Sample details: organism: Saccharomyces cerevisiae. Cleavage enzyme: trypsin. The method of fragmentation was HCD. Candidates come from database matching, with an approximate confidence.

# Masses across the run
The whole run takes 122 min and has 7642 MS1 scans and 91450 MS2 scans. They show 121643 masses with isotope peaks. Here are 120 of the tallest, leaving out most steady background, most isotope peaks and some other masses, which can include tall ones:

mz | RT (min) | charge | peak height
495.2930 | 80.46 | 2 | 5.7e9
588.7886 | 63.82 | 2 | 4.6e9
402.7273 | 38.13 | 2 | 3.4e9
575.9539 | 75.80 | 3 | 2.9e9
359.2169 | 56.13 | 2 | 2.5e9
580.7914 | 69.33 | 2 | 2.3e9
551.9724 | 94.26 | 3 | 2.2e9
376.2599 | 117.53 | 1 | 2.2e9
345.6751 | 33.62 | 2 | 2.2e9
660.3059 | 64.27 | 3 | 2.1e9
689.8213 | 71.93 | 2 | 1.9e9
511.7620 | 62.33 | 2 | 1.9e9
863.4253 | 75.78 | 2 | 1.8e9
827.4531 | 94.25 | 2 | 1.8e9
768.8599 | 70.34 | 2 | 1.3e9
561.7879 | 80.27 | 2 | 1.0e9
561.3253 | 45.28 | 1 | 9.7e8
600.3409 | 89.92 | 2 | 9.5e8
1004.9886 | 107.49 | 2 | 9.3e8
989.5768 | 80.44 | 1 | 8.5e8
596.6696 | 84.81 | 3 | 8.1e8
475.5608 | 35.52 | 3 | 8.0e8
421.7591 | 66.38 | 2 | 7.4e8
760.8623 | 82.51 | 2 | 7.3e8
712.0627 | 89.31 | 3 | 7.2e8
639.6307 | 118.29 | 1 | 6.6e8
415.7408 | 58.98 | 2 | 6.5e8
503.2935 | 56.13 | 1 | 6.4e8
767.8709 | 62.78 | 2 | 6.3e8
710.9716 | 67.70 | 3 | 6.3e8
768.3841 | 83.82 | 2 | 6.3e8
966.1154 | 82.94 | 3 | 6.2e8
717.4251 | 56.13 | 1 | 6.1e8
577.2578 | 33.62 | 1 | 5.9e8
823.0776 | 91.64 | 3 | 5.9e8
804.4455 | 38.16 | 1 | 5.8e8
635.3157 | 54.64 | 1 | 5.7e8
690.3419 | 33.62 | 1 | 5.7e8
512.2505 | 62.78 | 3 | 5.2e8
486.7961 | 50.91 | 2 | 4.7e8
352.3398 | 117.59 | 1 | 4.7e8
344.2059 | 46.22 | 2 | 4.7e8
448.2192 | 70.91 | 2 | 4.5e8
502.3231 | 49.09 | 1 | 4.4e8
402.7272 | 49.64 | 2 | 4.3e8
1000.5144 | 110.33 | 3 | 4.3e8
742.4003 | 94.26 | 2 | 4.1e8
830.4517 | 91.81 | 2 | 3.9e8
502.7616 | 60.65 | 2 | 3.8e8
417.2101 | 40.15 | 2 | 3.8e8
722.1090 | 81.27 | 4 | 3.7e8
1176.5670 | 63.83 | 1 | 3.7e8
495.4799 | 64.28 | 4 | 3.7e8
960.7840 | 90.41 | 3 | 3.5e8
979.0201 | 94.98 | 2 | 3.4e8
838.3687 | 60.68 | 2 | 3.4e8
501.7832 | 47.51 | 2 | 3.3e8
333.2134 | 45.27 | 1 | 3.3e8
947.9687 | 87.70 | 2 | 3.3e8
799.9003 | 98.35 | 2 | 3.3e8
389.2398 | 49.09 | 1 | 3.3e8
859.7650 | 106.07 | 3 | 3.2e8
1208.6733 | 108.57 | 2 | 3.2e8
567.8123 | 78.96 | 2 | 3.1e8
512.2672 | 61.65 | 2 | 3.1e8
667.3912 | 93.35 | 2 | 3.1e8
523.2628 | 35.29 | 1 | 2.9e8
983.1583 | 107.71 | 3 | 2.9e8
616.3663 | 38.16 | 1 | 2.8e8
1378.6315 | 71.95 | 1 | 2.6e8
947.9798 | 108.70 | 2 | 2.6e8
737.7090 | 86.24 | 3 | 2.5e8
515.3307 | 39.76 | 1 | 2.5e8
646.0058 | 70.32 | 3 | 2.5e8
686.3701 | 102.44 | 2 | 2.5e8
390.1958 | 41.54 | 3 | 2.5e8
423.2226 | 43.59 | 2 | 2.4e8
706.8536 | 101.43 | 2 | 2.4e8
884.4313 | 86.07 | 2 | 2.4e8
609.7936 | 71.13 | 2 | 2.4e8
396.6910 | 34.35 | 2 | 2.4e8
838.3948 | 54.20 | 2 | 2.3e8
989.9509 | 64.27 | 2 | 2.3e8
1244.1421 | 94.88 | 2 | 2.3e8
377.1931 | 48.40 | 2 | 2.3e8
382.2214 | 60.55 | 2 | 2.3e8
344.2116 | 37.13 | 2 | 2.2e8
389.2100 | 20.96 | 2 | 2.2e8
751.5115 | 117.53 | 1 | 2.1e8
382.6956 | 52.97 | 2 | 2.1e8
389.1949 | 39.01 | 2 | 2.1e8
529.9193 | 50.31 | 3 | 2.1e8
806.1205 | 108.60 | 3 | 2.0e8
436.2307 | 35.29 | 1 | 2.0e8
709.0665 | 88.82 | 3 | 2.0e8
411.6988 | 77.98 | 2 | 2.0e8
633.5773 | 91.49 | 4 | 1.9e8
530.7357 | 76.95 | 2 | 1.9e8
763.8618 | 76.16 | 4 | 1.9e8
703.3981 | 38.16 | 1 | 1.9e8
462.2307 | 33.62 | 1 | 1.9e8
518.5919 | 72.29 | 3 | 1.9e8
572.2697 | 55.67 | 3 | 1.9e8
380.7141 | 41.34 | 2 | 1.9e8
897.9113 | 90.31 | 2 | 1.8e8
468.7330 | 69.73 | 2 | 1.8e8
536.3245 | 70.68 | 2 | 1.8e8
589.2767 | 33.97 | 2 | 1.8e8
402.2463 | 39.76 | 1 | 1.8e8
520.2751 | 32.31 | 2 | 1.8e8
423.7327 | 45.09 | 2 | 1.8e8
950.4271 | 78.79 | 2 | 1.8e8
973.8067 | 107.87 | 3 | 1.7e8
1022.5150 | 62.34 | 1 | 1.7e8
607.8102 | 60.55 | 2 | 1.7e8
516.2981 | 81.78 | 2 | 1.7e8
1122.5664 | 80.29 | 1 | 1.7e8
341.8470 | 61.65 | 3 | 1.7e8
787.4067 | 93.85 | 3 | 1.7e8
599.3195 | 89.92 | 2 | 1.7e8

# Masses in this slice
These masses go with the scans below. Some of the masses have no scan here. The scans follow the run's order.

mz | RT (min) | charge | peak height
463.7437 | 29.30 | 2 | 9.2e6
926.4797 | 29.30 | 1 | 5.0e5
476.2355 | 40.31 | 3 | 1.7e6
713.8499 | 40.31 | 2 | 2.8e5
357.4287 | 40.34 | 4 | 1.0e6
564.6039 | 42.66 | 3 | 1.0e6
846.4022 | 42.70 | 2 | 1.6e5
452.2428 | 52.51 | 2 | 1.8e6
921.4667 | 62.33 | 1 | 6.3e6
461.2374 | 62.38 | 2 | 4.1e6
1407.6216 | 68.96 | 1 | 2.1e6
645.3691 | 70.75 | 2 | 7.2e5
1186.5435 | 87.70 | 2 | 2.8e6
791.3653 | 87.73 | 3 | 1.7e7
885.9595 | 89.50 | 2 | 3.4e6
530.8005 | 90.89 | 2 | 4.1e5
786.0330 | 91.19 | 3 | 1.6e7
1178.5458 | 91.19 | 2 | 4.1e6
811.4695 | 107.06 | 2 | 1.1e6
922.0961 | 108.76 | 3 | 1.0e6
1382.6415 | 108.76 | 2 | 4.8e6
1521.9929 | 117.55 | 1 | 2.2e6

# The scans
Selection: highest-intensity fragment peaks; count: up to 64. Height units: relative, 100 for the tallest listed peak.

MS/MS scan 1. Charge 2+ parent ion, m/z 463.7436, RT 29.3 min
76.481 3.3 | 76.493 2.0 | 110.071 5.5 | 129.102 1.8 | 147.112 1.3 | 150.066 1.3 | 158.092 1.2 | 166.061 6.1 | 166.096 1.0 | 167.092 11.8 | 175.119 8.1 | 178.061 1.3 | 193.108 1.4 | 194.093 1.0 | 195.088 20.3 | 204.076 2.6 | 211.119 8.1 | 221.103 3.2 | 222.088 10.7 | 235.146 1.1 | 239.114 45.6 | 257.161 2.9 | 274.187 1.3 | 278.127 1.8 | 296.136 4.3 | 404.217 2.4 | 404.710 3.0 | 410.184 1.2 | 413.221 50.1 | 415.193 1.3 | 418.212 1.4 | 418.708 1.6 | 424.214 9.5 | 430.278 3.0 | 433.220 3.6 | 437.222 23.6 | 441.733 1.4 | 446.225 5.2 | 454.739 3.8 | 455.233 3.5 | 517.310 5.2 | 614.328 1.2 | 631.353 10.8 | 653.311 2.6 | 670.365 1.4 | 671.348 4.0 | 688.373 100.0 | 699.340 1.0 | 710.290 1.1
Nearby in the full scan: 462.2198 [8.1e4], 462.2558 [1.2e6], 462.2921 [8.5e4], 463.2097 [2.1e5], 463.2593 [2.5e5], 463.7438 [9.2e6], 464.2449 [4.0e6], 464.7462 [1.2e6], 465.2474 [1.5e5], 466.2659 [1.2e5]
Top candidate: THGNSGVVR
Reliability: 99%
Assigned peaks: 110.071 imm(H), 158.092 y_1-NH3, 167.092 internal HG-CO, 175.119 y_1, 195.088 internal HG, 211.119 a_2, 221.103 b_2-H2O, 239.114 b_2, 257.161 y_2-NH3, 274.187 y_2, 278.127 b_3-H2O, 296.136 b_3, 404.217 y_8-H2O++, 404.710 y_8-NH3++, 413.221 y_8++, 430.278 y_4, 454.739 p-H2O++, 455.233 p-NH3++, 517.310 y_5, 614.328 y_6-NH3, 631.353 y_6, 670.365 y_7-H2O, 671.348 y_7-NH3, 688.373 y_7

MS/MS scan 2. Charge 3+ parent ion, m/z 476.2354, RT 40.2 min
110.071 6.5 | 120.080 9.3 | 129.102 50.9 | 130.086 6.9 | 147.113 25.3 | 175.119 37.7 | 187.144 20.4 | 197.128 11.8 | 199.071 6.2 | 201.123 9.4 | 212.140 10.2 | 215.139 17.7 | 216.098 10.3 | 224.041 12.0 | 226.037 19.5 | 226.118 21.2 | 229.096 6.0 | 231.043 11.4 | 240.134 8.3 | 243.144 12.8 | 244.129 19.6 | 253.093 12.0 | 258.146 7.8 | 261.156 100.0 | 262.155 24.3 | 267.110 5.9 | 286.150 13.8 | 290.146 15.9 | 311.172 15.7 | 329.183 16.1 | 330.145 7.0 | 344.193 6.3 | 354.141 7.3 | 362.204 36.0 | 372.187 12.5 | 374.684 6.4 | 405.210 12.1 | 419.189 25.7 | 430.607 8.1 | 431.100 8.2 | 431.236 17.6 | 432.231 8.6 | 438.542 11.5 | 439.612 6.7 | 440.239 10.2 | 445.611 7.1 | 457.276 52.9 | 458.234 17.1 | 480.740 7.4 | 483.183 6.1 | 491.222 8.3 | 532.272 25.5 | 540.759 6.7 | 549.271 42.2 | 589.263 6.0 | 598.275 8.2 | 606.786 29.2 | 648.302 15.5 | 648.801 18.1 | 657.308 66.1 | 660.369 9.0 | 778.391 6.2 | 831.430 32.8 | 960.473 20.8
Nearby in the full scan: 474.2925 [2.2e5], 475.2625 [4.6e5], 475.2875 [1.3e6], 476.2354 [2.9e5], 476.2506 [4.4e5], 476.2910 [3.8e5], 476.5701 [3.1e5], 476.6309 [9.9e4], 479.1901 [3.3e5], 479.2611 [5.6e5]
Top candidate: ITDHEGNKIEDR
Reliability: 99%
Assigned peaks: 110.071 imm(H), 175.119 y_1, 187.144 a_2, 197.128 b_2-H2O, 215.139 b_2, 290.146 y_2, 354.141 internal TDH, 419.189 y_3, 438.542 y_11+++, 480.740 y_8++, 483.183 internal TDHE, 532.272 y_4, 540.759 y_9-NH3++, 549.271 y_9++, 598.275 y_10-NH3++, 606.786 y_10++, 648.302 y_11-H2O++, 648.801 y_11-NH3++, 657.308 y_11++, 660.369 y_5, 831.430 y_7, 960.473 y_8

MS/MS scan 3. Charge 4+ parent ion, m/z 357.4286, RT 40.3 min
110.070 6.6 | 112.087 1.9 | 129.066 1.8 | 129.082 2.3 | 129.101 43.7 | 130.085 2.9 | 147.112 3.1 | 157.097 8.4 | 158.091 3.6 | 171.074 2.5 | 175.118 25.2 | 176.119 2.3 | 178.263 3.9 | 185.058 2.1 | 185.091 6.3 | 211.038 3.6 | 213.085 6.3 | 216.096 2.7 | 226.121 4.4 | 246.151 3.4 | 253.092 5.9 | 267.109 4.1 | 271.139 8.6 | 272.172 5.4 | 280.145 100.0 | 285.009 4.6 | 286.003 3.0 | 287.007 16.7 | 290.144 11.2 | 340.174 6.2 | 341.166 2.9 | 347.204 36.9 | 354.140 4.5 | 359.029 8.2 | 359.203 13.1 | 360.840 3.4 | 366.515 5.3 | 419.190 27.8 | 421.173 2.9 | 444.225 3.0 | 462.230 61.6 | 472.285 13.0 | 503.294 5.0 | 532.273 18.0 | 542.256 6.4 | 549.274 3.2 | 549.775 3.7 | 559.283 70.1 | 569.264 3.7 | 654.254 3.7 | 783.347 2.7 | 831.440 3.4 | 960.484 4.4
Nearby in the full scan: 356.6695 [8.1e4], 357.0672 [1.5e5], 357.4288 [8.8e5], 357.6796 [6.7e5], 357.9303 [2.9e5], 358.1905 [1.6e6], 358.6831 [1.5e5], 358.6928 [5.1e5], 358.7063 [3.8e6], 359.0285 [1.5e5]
Same neutral mass as scan 2, in a different charge state and at about the same time. The peaks in common include scan 2's y_1, y_2, y_3, y_4, y_7, y_8 and y_9++.
Top candidate: ITDHEGNKIEDR
Reliability: 99%
Assigned peaks: 110.070 imm(H), 112.087 imm(R-NH3), 158.091 y_1-NH3, 175.118 y_1, 176.119 y_1 M+1, 290.144 y_2, 366.515 y_9+++, 419.190 y_3, 532.273 y_4, 549.274 y_9++, 549.775 y_9++ M+1, 831.440 y_7, 960.484 y_8

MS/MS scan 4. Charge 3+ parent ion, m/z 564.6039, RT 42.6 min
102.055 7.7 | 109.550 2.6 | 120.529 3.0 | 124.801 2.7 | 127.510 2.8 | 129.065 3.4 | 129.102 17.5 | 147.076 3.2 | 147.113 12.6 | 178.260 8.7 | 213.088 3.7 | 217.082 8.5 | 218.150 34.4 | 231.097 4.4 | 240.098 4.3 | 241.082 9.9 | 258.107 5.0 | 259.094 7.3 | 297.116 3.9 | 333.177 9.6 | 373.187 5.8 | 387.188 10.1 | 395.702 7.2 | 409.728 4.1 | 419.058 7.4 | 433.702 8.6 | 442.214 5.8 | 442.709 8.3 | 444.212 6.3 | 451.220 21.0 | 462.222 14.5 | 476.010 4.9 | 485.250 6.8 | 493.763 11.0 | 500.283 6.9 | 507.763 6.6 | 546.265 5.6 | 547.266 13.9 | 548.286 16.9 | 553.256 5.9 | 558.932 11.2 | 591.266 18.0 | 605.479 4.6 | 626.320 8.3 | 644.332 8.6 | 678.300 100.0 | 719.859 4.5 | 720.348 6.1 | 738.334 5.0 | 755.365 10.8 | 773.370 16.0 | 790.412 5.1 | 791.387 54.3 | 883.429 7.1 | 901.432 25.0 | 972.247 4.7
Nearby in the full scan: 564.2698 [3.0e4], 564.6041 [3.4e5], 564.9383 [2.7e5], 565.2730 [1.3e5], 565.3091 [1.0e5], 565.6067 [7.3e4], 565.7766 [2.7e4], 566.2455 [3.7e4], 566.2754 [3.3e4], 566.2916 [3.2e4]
Top candidate: KKEEEEQLSEEDAK
Reliability: 99%
Assigned peaks: 102.055 imm(E), 129.102 b_2++, 147.113 y_1, 217.082 internal SE, 218.150 y_2, 231.097 internal EE-CO, 241.082 internal EE-H2O, 259.094 internal EE, 333.177 y_3, 387.188 b_6++, 442.214 b_7-H2O++, 442.709 b_7-NH3++, 444.212 y_4-H2O, 451.220 b_7++, 462.222 y_4, 507.763 b_8++, 558.932 p-NH3+++, 591.266 y_5, 626.320 b_5-H2O, 644.332 b_5, 678.300 y_6, 755.365 b_6-H2O, 773.370 b_6, 791.387 y_7, 883.429 b_7-H2O, 901.432 b_7

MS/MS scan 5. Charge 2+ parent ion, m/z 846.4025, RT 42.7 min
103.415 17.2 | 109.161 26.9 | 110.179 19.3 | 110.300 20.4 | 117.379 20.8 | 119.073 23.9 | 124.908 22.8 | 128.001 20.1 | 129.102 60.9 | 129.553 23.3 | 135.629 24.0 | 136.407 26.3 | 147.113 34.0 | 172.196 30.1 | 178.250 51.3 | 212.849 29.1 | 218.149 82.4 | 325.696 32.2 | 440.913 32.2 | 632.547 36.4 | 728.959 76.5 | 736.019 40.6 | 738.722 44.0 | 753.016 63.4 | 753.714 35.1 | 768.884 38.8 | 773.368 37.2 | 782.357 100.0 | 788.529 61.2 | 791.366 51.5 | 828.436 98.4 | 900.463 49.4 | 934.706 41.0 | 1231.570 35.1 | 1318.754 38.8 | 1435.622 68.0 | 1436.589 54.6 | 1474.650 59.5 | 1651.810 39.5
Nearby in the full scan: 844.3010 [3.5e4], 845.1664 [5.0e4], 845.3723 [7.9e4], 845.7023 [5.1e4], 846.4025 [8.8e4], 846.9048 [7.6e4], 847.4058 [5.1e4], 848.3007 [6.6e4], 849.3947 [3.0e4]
The same neutral mass as scan 4, in a different charge state and at about the same time. The peaks in common include scan 4's b_6, y_1 and y_2.
Top candidate: KKEEEEQLSEEDAK
Reliability: 90%
Assigned peaks: 129.102 y_1-H2O, 147.113 y_1, 218.149 y_2, 773.368 b_6, 782.357 y_13++, 791.366 y_7, 1435.622 y_12, 1474.650 b_12

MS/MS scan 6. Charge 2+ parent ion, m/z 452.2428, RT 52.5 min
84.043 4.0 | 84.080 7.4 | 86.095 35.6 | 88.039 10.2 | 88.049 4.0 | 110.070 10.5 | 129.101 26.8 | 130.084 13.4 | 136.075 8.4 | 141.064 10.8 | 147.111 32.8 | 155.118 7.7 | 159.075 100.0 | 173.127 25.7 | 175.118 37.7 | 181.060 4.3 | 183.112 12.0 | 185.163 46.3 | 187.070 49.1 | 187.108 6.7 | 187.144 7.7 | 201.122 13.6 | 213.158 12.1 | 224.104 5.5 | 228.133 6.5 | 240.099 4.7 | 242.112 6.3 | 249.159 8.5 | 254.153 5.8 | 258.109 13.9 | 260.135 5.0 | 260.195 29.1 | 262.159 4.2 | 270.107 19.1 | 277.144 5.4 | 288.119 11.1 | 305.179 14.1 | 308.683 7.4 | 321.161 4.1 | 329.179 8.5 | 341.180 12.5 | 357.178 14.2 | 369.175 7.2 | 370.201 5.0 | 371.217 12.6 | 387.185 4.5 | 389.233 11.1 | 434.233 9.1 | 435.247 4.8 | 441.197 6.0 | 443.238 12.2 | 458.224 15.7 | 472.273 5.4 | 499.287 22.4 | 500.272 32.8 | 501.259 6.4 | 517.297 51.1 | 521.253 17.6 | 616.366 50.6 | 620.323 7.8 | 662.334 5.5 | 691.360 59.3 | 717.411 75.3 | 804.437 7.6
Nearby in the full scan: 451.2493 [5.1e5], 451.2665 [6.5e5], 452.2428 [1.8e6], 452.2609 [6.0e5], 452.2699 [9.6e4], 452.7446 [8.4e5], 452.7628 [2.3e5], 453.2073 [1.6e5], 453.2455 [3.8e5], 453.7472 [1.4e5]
Top candidate: DATVQEIK
Reliability: 99%
Assigned peaks: 84.043 imm(E-H2O), 84.080 imm(K-NH3), 86.095 imm(L/I), 88.039 a_1, 129.101 y_1-H2O, 130.084 y_1-NH3, 147.111 y_1, 159.075 a_2, 173.127 internal TV-CO, 183.112 internal TV-H2O, 187.070 b_2, 201.122 internal TV, 228.133 internal VQ, 260.195 y_2, 270.107 b_3-H2O, 288.119 b_3, 308.683 y_5++, 329.179 internal TVQ, 369.175 b_4-H2O, 387.185 b_4, 389.233 y_3, 443.238 p-H2O++, 458.224 internal TVQE, 499.287 y_4-H2O, 500.272 y_4-NH3, 517.297 y_4, 616.366 y_5, 717.411 y_6

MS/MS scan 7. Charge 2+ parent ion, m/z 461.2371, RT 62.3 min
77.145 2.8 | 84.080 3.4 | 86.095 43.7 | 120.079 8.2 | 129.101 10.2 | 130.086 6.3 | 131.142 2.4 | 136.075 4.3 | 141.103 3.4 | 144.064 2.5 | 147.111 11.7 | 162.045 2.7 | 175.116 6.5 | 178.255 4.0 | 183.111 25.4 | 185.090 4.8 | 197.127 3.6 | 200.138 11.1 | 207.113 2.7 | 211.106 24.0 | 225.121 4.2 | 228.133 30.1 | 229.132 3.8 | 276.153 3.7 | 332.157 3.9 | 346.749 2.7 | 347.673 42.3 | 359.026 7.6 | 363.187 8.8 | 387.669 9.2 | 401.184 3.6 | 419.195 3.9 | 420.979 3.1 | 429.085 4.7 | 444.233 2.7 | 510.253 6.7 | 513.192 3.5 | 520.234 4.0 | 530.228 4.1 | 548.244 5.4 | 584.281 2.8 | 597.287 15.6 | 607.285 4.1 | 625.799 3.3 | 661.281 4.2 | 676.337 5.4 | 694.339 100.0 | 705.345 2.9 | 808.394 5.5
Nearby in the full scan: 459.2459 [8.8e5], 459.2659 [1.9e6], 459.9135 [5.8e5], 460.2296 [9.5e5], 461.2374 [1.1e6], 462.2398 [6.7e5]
Top candidate: LNPSFSEK
Reliability: 99%
Assigned peaks: 84.080 imm(K-NH3), 86.095 imm(L/I), 120.079 imm(F), 129.101 y_1-H2O, 130.086 y_1-NH3, 147.111 y_1, 185.090 internal PS, 200.138 a_2, 211.106 b_2-NH3, 228.133 b_2, 276.153 y_2, 332.157 internal PSF, 347.673 y_6++, 363.187 y_3, 510.253 y_4, 597.287 y_5, 676.337 y_6-H2O, 694.339 y_6

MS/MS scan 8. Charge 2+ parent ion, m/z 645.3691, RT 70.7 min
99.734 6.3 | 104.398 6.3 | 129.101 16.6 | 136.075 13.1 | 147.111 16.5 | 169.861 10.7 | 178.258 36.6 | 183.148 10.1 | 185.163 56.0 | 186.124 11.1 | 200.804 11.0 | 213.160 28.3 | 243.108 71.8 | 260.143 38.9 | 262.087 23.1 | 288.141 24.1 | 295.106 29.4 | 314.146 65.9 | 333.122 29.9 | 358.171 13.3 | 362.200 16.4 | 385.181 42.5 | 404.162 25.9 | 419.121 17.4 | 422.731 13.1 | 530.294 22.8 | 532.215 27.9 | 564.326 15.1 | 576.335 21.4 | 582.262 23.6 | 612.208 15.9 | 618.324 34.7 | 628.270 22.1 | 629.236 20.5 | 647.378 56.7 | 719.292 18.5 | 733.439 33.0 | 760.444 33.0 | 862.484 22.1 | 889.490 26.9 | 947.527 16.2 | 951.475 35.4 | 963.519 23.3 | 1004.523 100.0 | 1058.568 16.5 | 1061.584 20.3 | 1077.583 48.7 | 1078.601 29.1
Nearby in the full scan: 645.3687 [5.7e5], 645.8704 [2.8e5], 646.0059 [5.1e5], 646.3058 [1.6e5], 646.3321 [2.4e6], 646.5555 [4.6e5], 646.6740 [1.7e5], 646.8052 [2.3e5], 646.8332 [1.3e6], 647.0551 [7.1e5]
Top candidate: VLNTETSTLIAK
Reliability: 90%
Assigned peaks: 129.101 y_1-H2O, 147.111 y_1, 185.163 a_2, 213.160 b_2, 530.294 y_10-H2O++, 733.439 y_7, 862.484 y_8, 963.519 y_9, 1077.583 y_10

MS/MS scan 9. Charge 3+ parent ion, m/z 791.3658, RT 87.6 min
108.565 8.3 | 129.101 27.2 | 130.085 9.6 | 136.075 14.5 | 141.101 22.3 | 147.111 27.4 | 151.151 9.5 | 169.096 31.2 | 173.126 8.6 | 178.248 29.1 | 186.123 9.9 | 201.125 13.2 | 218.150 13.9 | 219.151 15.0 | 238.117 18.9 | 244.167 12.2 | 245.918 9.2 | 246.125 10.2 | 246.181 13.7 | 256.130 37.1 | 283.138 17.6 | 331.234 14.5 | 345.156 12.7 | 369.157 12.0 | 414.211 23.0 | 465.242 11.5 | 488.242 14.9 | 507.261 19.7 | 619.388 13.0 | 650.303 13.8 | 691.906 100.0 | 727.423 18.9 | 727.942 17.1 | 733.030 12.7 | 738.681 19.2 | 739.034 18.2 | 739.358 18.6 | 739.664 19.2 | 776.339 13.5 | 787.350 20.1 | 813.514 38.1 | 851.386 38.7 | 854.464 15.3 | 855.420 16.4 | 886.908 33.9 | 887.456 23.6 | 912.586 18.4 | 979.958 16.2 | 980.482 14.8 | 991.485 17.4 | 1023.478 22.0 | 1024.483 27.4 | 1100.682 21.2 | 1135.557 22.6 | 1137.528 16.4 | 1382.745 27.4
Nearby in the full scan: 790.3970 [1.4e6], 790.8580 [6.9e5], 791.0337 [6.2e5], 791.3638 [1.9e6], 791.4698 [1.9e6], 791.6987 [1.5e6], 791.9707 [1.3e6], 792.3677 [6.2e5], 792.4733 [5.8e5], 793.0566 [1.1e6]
Top candidate: GTPASWASMNAYSGHSFIM(ox)VNK
Reliability: 90%
Assigned peaks: 129.101 y_1-H2O, 130.085 y_1-NH3, 136.075 imm(Y), 147.111 y_1, 238.117 b_3-H2O, 256.130 b_3, 345.156 internal ASW, 507.261 y_4, 851.386 y_15++, 886.908 y_16++, 979.958 y_17++, 991.485 y_8, 1023.478 y_18++, 1135.557 y_10

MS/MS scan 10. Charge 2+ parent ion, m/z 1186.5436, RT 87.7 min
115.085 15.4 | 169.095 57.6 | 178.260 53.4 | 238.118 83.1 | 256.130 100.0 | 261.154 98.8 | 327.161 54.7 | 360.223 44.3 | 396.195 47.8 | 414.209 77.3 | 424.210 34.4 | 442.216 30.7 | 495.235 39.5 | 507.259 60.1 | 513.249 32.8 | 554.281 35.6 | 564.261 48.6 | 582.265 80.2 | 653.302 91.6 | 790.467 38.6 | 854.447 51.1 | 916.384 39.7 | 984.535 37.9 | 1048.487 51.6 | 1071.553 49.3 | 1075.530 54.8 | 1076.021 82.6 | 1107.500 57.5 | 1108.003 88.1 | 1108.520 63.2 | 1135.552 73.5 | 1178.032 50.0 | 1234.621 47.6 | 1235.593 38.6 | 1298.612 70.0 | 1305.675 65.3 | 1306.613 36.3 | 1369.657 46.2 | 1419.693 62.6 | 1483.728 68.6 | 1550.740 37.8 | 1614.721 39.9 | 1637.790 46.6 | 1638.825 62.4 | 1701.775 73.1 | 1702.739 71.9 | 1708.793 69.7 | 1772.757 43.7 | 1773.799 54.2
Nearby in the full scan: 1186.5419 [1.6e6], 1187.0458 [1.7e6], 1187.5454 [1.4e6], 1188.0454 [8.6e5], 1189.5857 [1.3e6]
The same neutral mass as scan 9, at another charge and at about the same time. Shared peaks include that scan's b_3, y_4 and y_10.
Top candidate: GTPASWASMNAYSGHSFIM(ox)VNK
Reliability: 98%
Assigned peaks: 238.118 b_3-H2O, 256.130 b_3, 261.154 y_2, 327.161 b_4, 360.223 y_3, 396.195 b_5-H2O, 507.259 y_4, 582.265 b_6-H2O, 653.302 b_7-H2O, 854.447 y_7, 1071.553 y_10-CH4SO, 1107.500 y_20++, 1108.003 y_20++ M+1, 1135.552 y_10, 1178.032 p-NH3++, 1234.621 y_11-CH4SO, 1298.612 y_11, 1369.657 y_12, 1419.693 y_13-CH4SO, 1483.728 y_13, 1550.740 y_14-CH4SO, 1614.721 y_14, 1701.775 y_15

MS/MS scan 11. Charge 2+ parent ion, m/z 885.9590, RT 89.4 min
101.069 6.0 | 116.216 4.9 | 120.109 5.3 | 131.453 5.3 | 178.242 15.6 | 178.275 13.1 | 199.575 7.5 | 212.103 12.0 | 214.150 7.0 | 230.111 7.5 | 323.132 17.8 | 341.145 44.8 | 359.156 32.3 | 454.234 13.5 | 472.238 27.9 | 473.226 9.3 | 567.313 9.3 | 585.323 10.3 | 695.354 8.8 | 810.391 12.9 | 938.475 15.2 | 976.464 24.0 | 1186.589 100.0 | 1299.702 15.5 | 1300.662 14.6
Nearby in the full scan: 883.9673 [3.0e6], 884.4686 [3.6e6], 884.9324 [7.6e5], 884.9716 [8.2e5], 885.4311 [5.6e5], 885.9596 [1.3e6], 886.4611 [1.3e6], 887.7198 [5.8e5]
Top candidate: ETQLLPIGGLQEDKTE
Reliability: 90%
Assigned peaks: 101.069 imm(Q), 212.103 internal TQ-H2O, 230.111 internal TQ, 341.145 b_3-H2O, 359.156 b_3, 454.234 b_4-H2O, 472.238 b_4, 567.313 b_5-H2O, 585.323 b_5, 976.464 y_9, 1186.589 y_11

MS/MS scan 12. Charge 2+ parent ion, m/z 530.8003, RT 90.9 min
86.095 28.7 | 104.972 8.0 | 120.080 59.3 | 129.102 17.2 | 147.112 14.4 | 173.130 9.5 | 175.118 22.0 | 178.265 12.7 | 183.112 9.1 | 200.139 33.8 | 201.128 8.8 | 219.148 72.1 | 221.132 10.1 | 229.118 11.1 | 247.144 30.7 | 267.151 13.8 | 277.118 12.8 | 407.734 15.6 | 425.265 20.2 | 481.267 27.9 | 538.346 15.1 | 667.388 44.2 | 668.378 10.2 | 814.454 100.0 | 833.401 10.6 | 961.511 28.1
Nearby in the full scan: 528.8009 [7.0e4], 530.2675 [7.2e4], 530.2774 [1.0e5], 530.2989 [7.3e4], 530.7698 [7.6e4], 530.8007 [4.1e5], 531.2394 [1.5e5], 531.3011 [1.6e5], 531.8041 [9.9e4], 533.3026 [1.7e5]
Top candidate: VFFELLHR
Reliability: 99%
Assigned peaks: 86.095 imm(L/I), 120.080 imm(F), 175.118 y_1, 219.148 a_2, 247.144 b_2, 277.118 internal FE, 407.734 y_6++, 425.265 y_3, 481.267 y_7++, 538.346 y_4, 667.388 y_5, 814.454 y_6, 961.511 y_7

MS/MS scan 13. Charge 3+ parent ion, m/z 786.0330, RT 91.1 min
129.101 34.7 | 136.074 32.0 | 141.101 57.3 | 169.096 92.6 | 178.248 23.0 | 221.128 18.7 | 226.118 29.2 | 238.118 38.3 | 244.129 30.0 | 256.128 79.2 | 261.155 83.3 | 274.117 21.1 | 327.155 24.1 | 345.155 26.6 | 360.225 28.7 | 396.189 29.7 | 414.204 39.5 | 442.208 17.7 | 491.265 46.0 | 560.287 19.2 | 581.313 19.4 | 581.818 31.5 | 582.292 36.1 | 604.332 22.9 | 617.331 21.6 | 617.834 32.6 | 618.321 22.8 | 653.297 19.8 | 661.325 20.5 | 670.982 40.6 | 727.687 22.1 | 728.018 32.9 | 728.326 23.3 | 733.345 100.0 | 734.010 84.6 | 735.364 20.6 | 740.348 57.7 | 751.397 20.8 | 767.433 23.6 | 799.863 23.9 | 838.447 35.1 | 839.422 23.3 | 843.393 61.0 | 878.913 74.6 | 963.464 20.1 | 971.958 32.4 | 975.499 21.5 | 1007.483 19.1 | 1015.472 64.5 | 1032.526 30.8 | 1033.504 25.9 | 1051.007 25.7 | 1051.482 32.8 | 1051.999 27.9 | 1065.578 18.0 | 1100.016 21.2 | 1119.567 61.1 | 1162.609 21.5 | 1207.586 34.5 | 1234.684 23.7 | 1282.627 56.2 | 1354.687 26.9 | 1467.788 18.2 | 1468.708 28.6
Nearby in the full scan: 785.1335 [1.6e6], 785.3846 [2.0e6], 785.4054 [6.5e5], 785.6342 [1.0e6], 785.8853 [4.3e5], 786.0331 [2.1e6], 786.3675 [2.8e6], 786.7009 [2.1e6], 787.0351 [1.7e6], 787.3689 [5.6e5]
Relative to scan 10, the neutral mass is about 16.00 Da lighter. Shared peaks include that scan's b_3, y_2 and y_3. Shifted by that mass: scan 10's y_4 to 491.265, y_7 to 838.447, y_10 to 1119.567, y_11 to 1282.627.
Top candidate: GTPASWASMNAYSGHSFIMVNK
Reliability: 99%
Assigned peaks: 129.101 y_1-H2O, 136.074 imm(Y), 141.101 internal PA-CO, 169.096 internal PA, 238.118 b_3-H2O, 244.129 y_2-NH3, 256.128 b_3, 261.155 y_2, 274.117 internal SW, 345.155 internal ASW, 360.225 y_3, 396.189 b_5-H2O, 414.204 b_5, 442.208 internal PASW, 491.265 y_4, 560.287 y_10++, 653.297 b_7-H2O, 733.345 y_20+++, 740.348 b_8-H2O, 799.863 y_14++, 838.447 y_7, 843.393 y_15++, 878.913 y_16++, 971.958 y_17++, 975.499 y_8, 1015.472 y_18++, 1032.526 y_9, 1119.567 y_10, 1282.627 y_11

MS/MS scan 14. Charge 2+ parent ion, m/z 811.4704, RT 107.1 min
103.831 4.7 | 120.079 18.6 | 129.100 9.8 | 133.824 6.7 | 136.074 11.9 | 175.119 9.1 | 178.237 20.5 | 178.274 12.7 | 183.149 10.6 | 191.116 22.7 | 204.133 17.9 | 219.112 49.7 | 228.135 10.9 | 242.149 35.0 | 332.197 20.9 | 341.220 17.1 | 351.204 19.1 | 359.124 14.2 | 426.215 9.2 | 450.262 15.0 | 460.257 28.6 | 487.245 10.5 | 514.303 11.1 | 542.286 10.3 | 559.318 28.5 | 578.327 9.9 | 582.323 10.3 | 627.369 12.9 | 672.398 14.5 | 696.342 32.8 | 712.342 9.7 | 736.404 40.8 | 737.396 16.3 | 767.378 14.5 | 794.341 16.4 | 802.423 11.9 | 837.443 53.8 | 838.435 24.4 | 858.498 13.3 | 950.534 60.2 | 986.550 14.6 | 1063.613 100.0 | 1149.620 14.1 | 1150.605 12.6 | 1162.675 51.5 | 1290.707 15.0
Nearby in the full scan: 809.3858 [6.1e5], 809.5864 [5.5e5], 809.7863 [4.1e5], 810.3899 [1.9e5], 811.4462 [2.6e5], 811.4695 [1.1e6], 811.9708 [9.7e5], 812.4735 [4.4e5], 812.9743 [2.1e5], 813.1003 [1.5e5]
Top candidate: AFIQVIITGTQVFGK
Reliability: 99%
Assigned peaks: 120.079 imm(F), 129.100 y_1-H2O, 191.116 a_2, 204.133 y_2, 219.112 b_2, 228.135 internal QV, 242.149 internal IQ, 332.197 b_3, 341.220 internal IQV, 351.204 y_3, 460.257 b_4, 559.318 b_5, 578.327 y_5, 672.398 b_6, 736.404 y_7, 837.443 y_8, 950.534 y_9, 1063.613 y_10, 1162.675 y_11

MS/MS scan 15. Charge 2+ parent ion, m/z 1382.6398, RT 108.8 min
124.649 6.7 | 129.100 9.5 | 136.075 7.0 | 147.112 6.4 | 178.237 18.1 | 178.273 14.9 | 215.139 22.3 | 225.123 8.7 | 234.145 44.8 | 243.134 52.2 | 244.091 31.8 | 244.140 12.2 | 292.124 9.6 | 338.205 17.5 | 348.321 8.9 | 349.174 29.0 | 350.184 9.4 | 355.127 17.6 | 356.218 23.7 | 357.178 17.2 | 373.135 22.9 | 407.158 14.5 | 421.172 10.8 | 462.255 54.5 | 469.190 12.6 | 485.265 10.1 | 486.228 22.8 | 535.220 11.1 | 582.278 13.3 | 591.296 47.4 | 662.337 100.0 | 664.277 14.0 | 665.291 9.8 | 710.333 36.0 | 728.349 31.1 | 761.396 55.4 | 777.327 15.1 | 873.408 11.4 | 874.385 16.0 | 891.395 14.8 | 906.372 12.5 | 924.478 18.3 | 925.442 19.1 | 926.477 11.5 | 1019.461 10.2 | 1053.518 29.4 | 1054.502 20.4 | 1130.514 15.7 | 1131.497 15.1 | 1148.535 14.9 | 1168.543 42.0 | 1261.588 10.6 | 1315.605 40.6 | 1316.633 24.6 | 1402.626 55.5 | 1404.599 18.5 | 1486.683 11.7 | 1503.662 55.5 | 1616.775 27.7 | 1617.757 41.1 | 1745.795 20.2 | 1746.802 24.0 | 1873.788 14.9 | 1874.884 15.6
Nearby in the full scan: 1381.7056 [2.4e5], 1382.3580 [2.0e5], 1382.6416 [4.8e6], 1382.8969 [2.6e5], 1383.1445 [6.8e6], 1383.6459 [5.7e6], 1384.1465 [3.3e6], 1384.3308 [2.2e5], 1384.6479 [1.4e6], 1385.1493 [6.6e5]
Top candidate: EILENEYQELTSFDEYVAELDSK
Reliability: 99%
Assigned peaks: 136.075 imm(Y), 147.112 y_1, 215.139 a_2, 225.123 b_2-H2O, 234.145 y_2, 243.134 b_2, 244.091 internal EN, 338.205 b_3-H2O, 349.174 y_3, 355.127 internal ENE-H2O, 356.218 b_3, 357.178 internal LEN, 373.135 internal ENE, 407.158 internal NEY, 421.172 internal EYQ, 462.255 y_4, 485.265 b_4, 582.278 b_5-NH3, 591.296 y_5, 662.337 y_6, 710.333 b_6-H2O, 728.349 b_6, 761.396 y_7, 873.408 y_15++, 874.385 b_7-NH3, 891.395 b_7, 924.478 y_8, 1019.461 b_8, 1053.518 y_9, 1130.514 b_9-H2O, 1131.497 b_9-NH3, 1168.543 y_10, 1261.588 b_10, 1315.605 y_11, 1402.626 y_12, 1486.683 y_13-NH3, 1503.662 y_13, 1616.775 y_14, 1745.795 y_15, 1746.802 y_15 M+1

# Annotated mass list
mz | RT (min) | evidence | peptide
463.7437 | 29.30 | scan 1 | THGNSGVVR
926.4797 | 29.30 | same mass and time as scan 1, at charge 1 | THGNSGVVR
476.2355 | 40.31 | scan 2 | ITDHEGNKIEDR
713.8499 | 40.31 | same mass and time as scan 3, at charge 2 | ITDHEGNKIEDR
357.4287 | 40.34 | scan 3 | ITDHEGNKIEDR
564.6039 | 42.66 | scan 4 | KKEEEEQLSEEDAK
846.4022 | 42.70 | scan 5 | KKEEEEQLSEEDAK
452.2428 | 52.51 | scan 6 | DATVQEIK
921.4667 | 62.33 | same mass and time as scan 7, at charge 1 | LNPSFSEK
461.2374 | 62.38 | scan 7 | LNPSFSEK
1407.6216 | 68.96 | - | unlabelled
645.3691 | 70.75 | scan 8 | VLNTETSTLIAK
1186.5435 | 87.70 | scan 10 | GTPASWASMNAYSGHSFIM(ox)VNK
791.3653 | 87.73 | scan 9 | GTPASWASMNAYSGHSFIM(ox)VNK
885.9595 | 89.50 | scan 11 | ETQLLPIGGLQEDKTE
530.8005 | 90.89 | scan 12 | VFFELLHR
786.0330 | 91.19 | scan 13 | GTPASWASMNAYSGHSFIMVNK
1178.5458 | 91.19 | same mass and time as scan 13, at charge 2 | GTPASWASMNAYSGHSFIMVNK
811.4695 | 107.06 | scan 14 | AFIQVIITGTQVFGK
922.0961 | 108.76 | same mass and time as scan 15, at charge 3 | EILENEYQELTSFDEYVAELDSK
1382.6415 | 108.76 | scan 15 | EILENEYQELTSFDEYVAELDSK
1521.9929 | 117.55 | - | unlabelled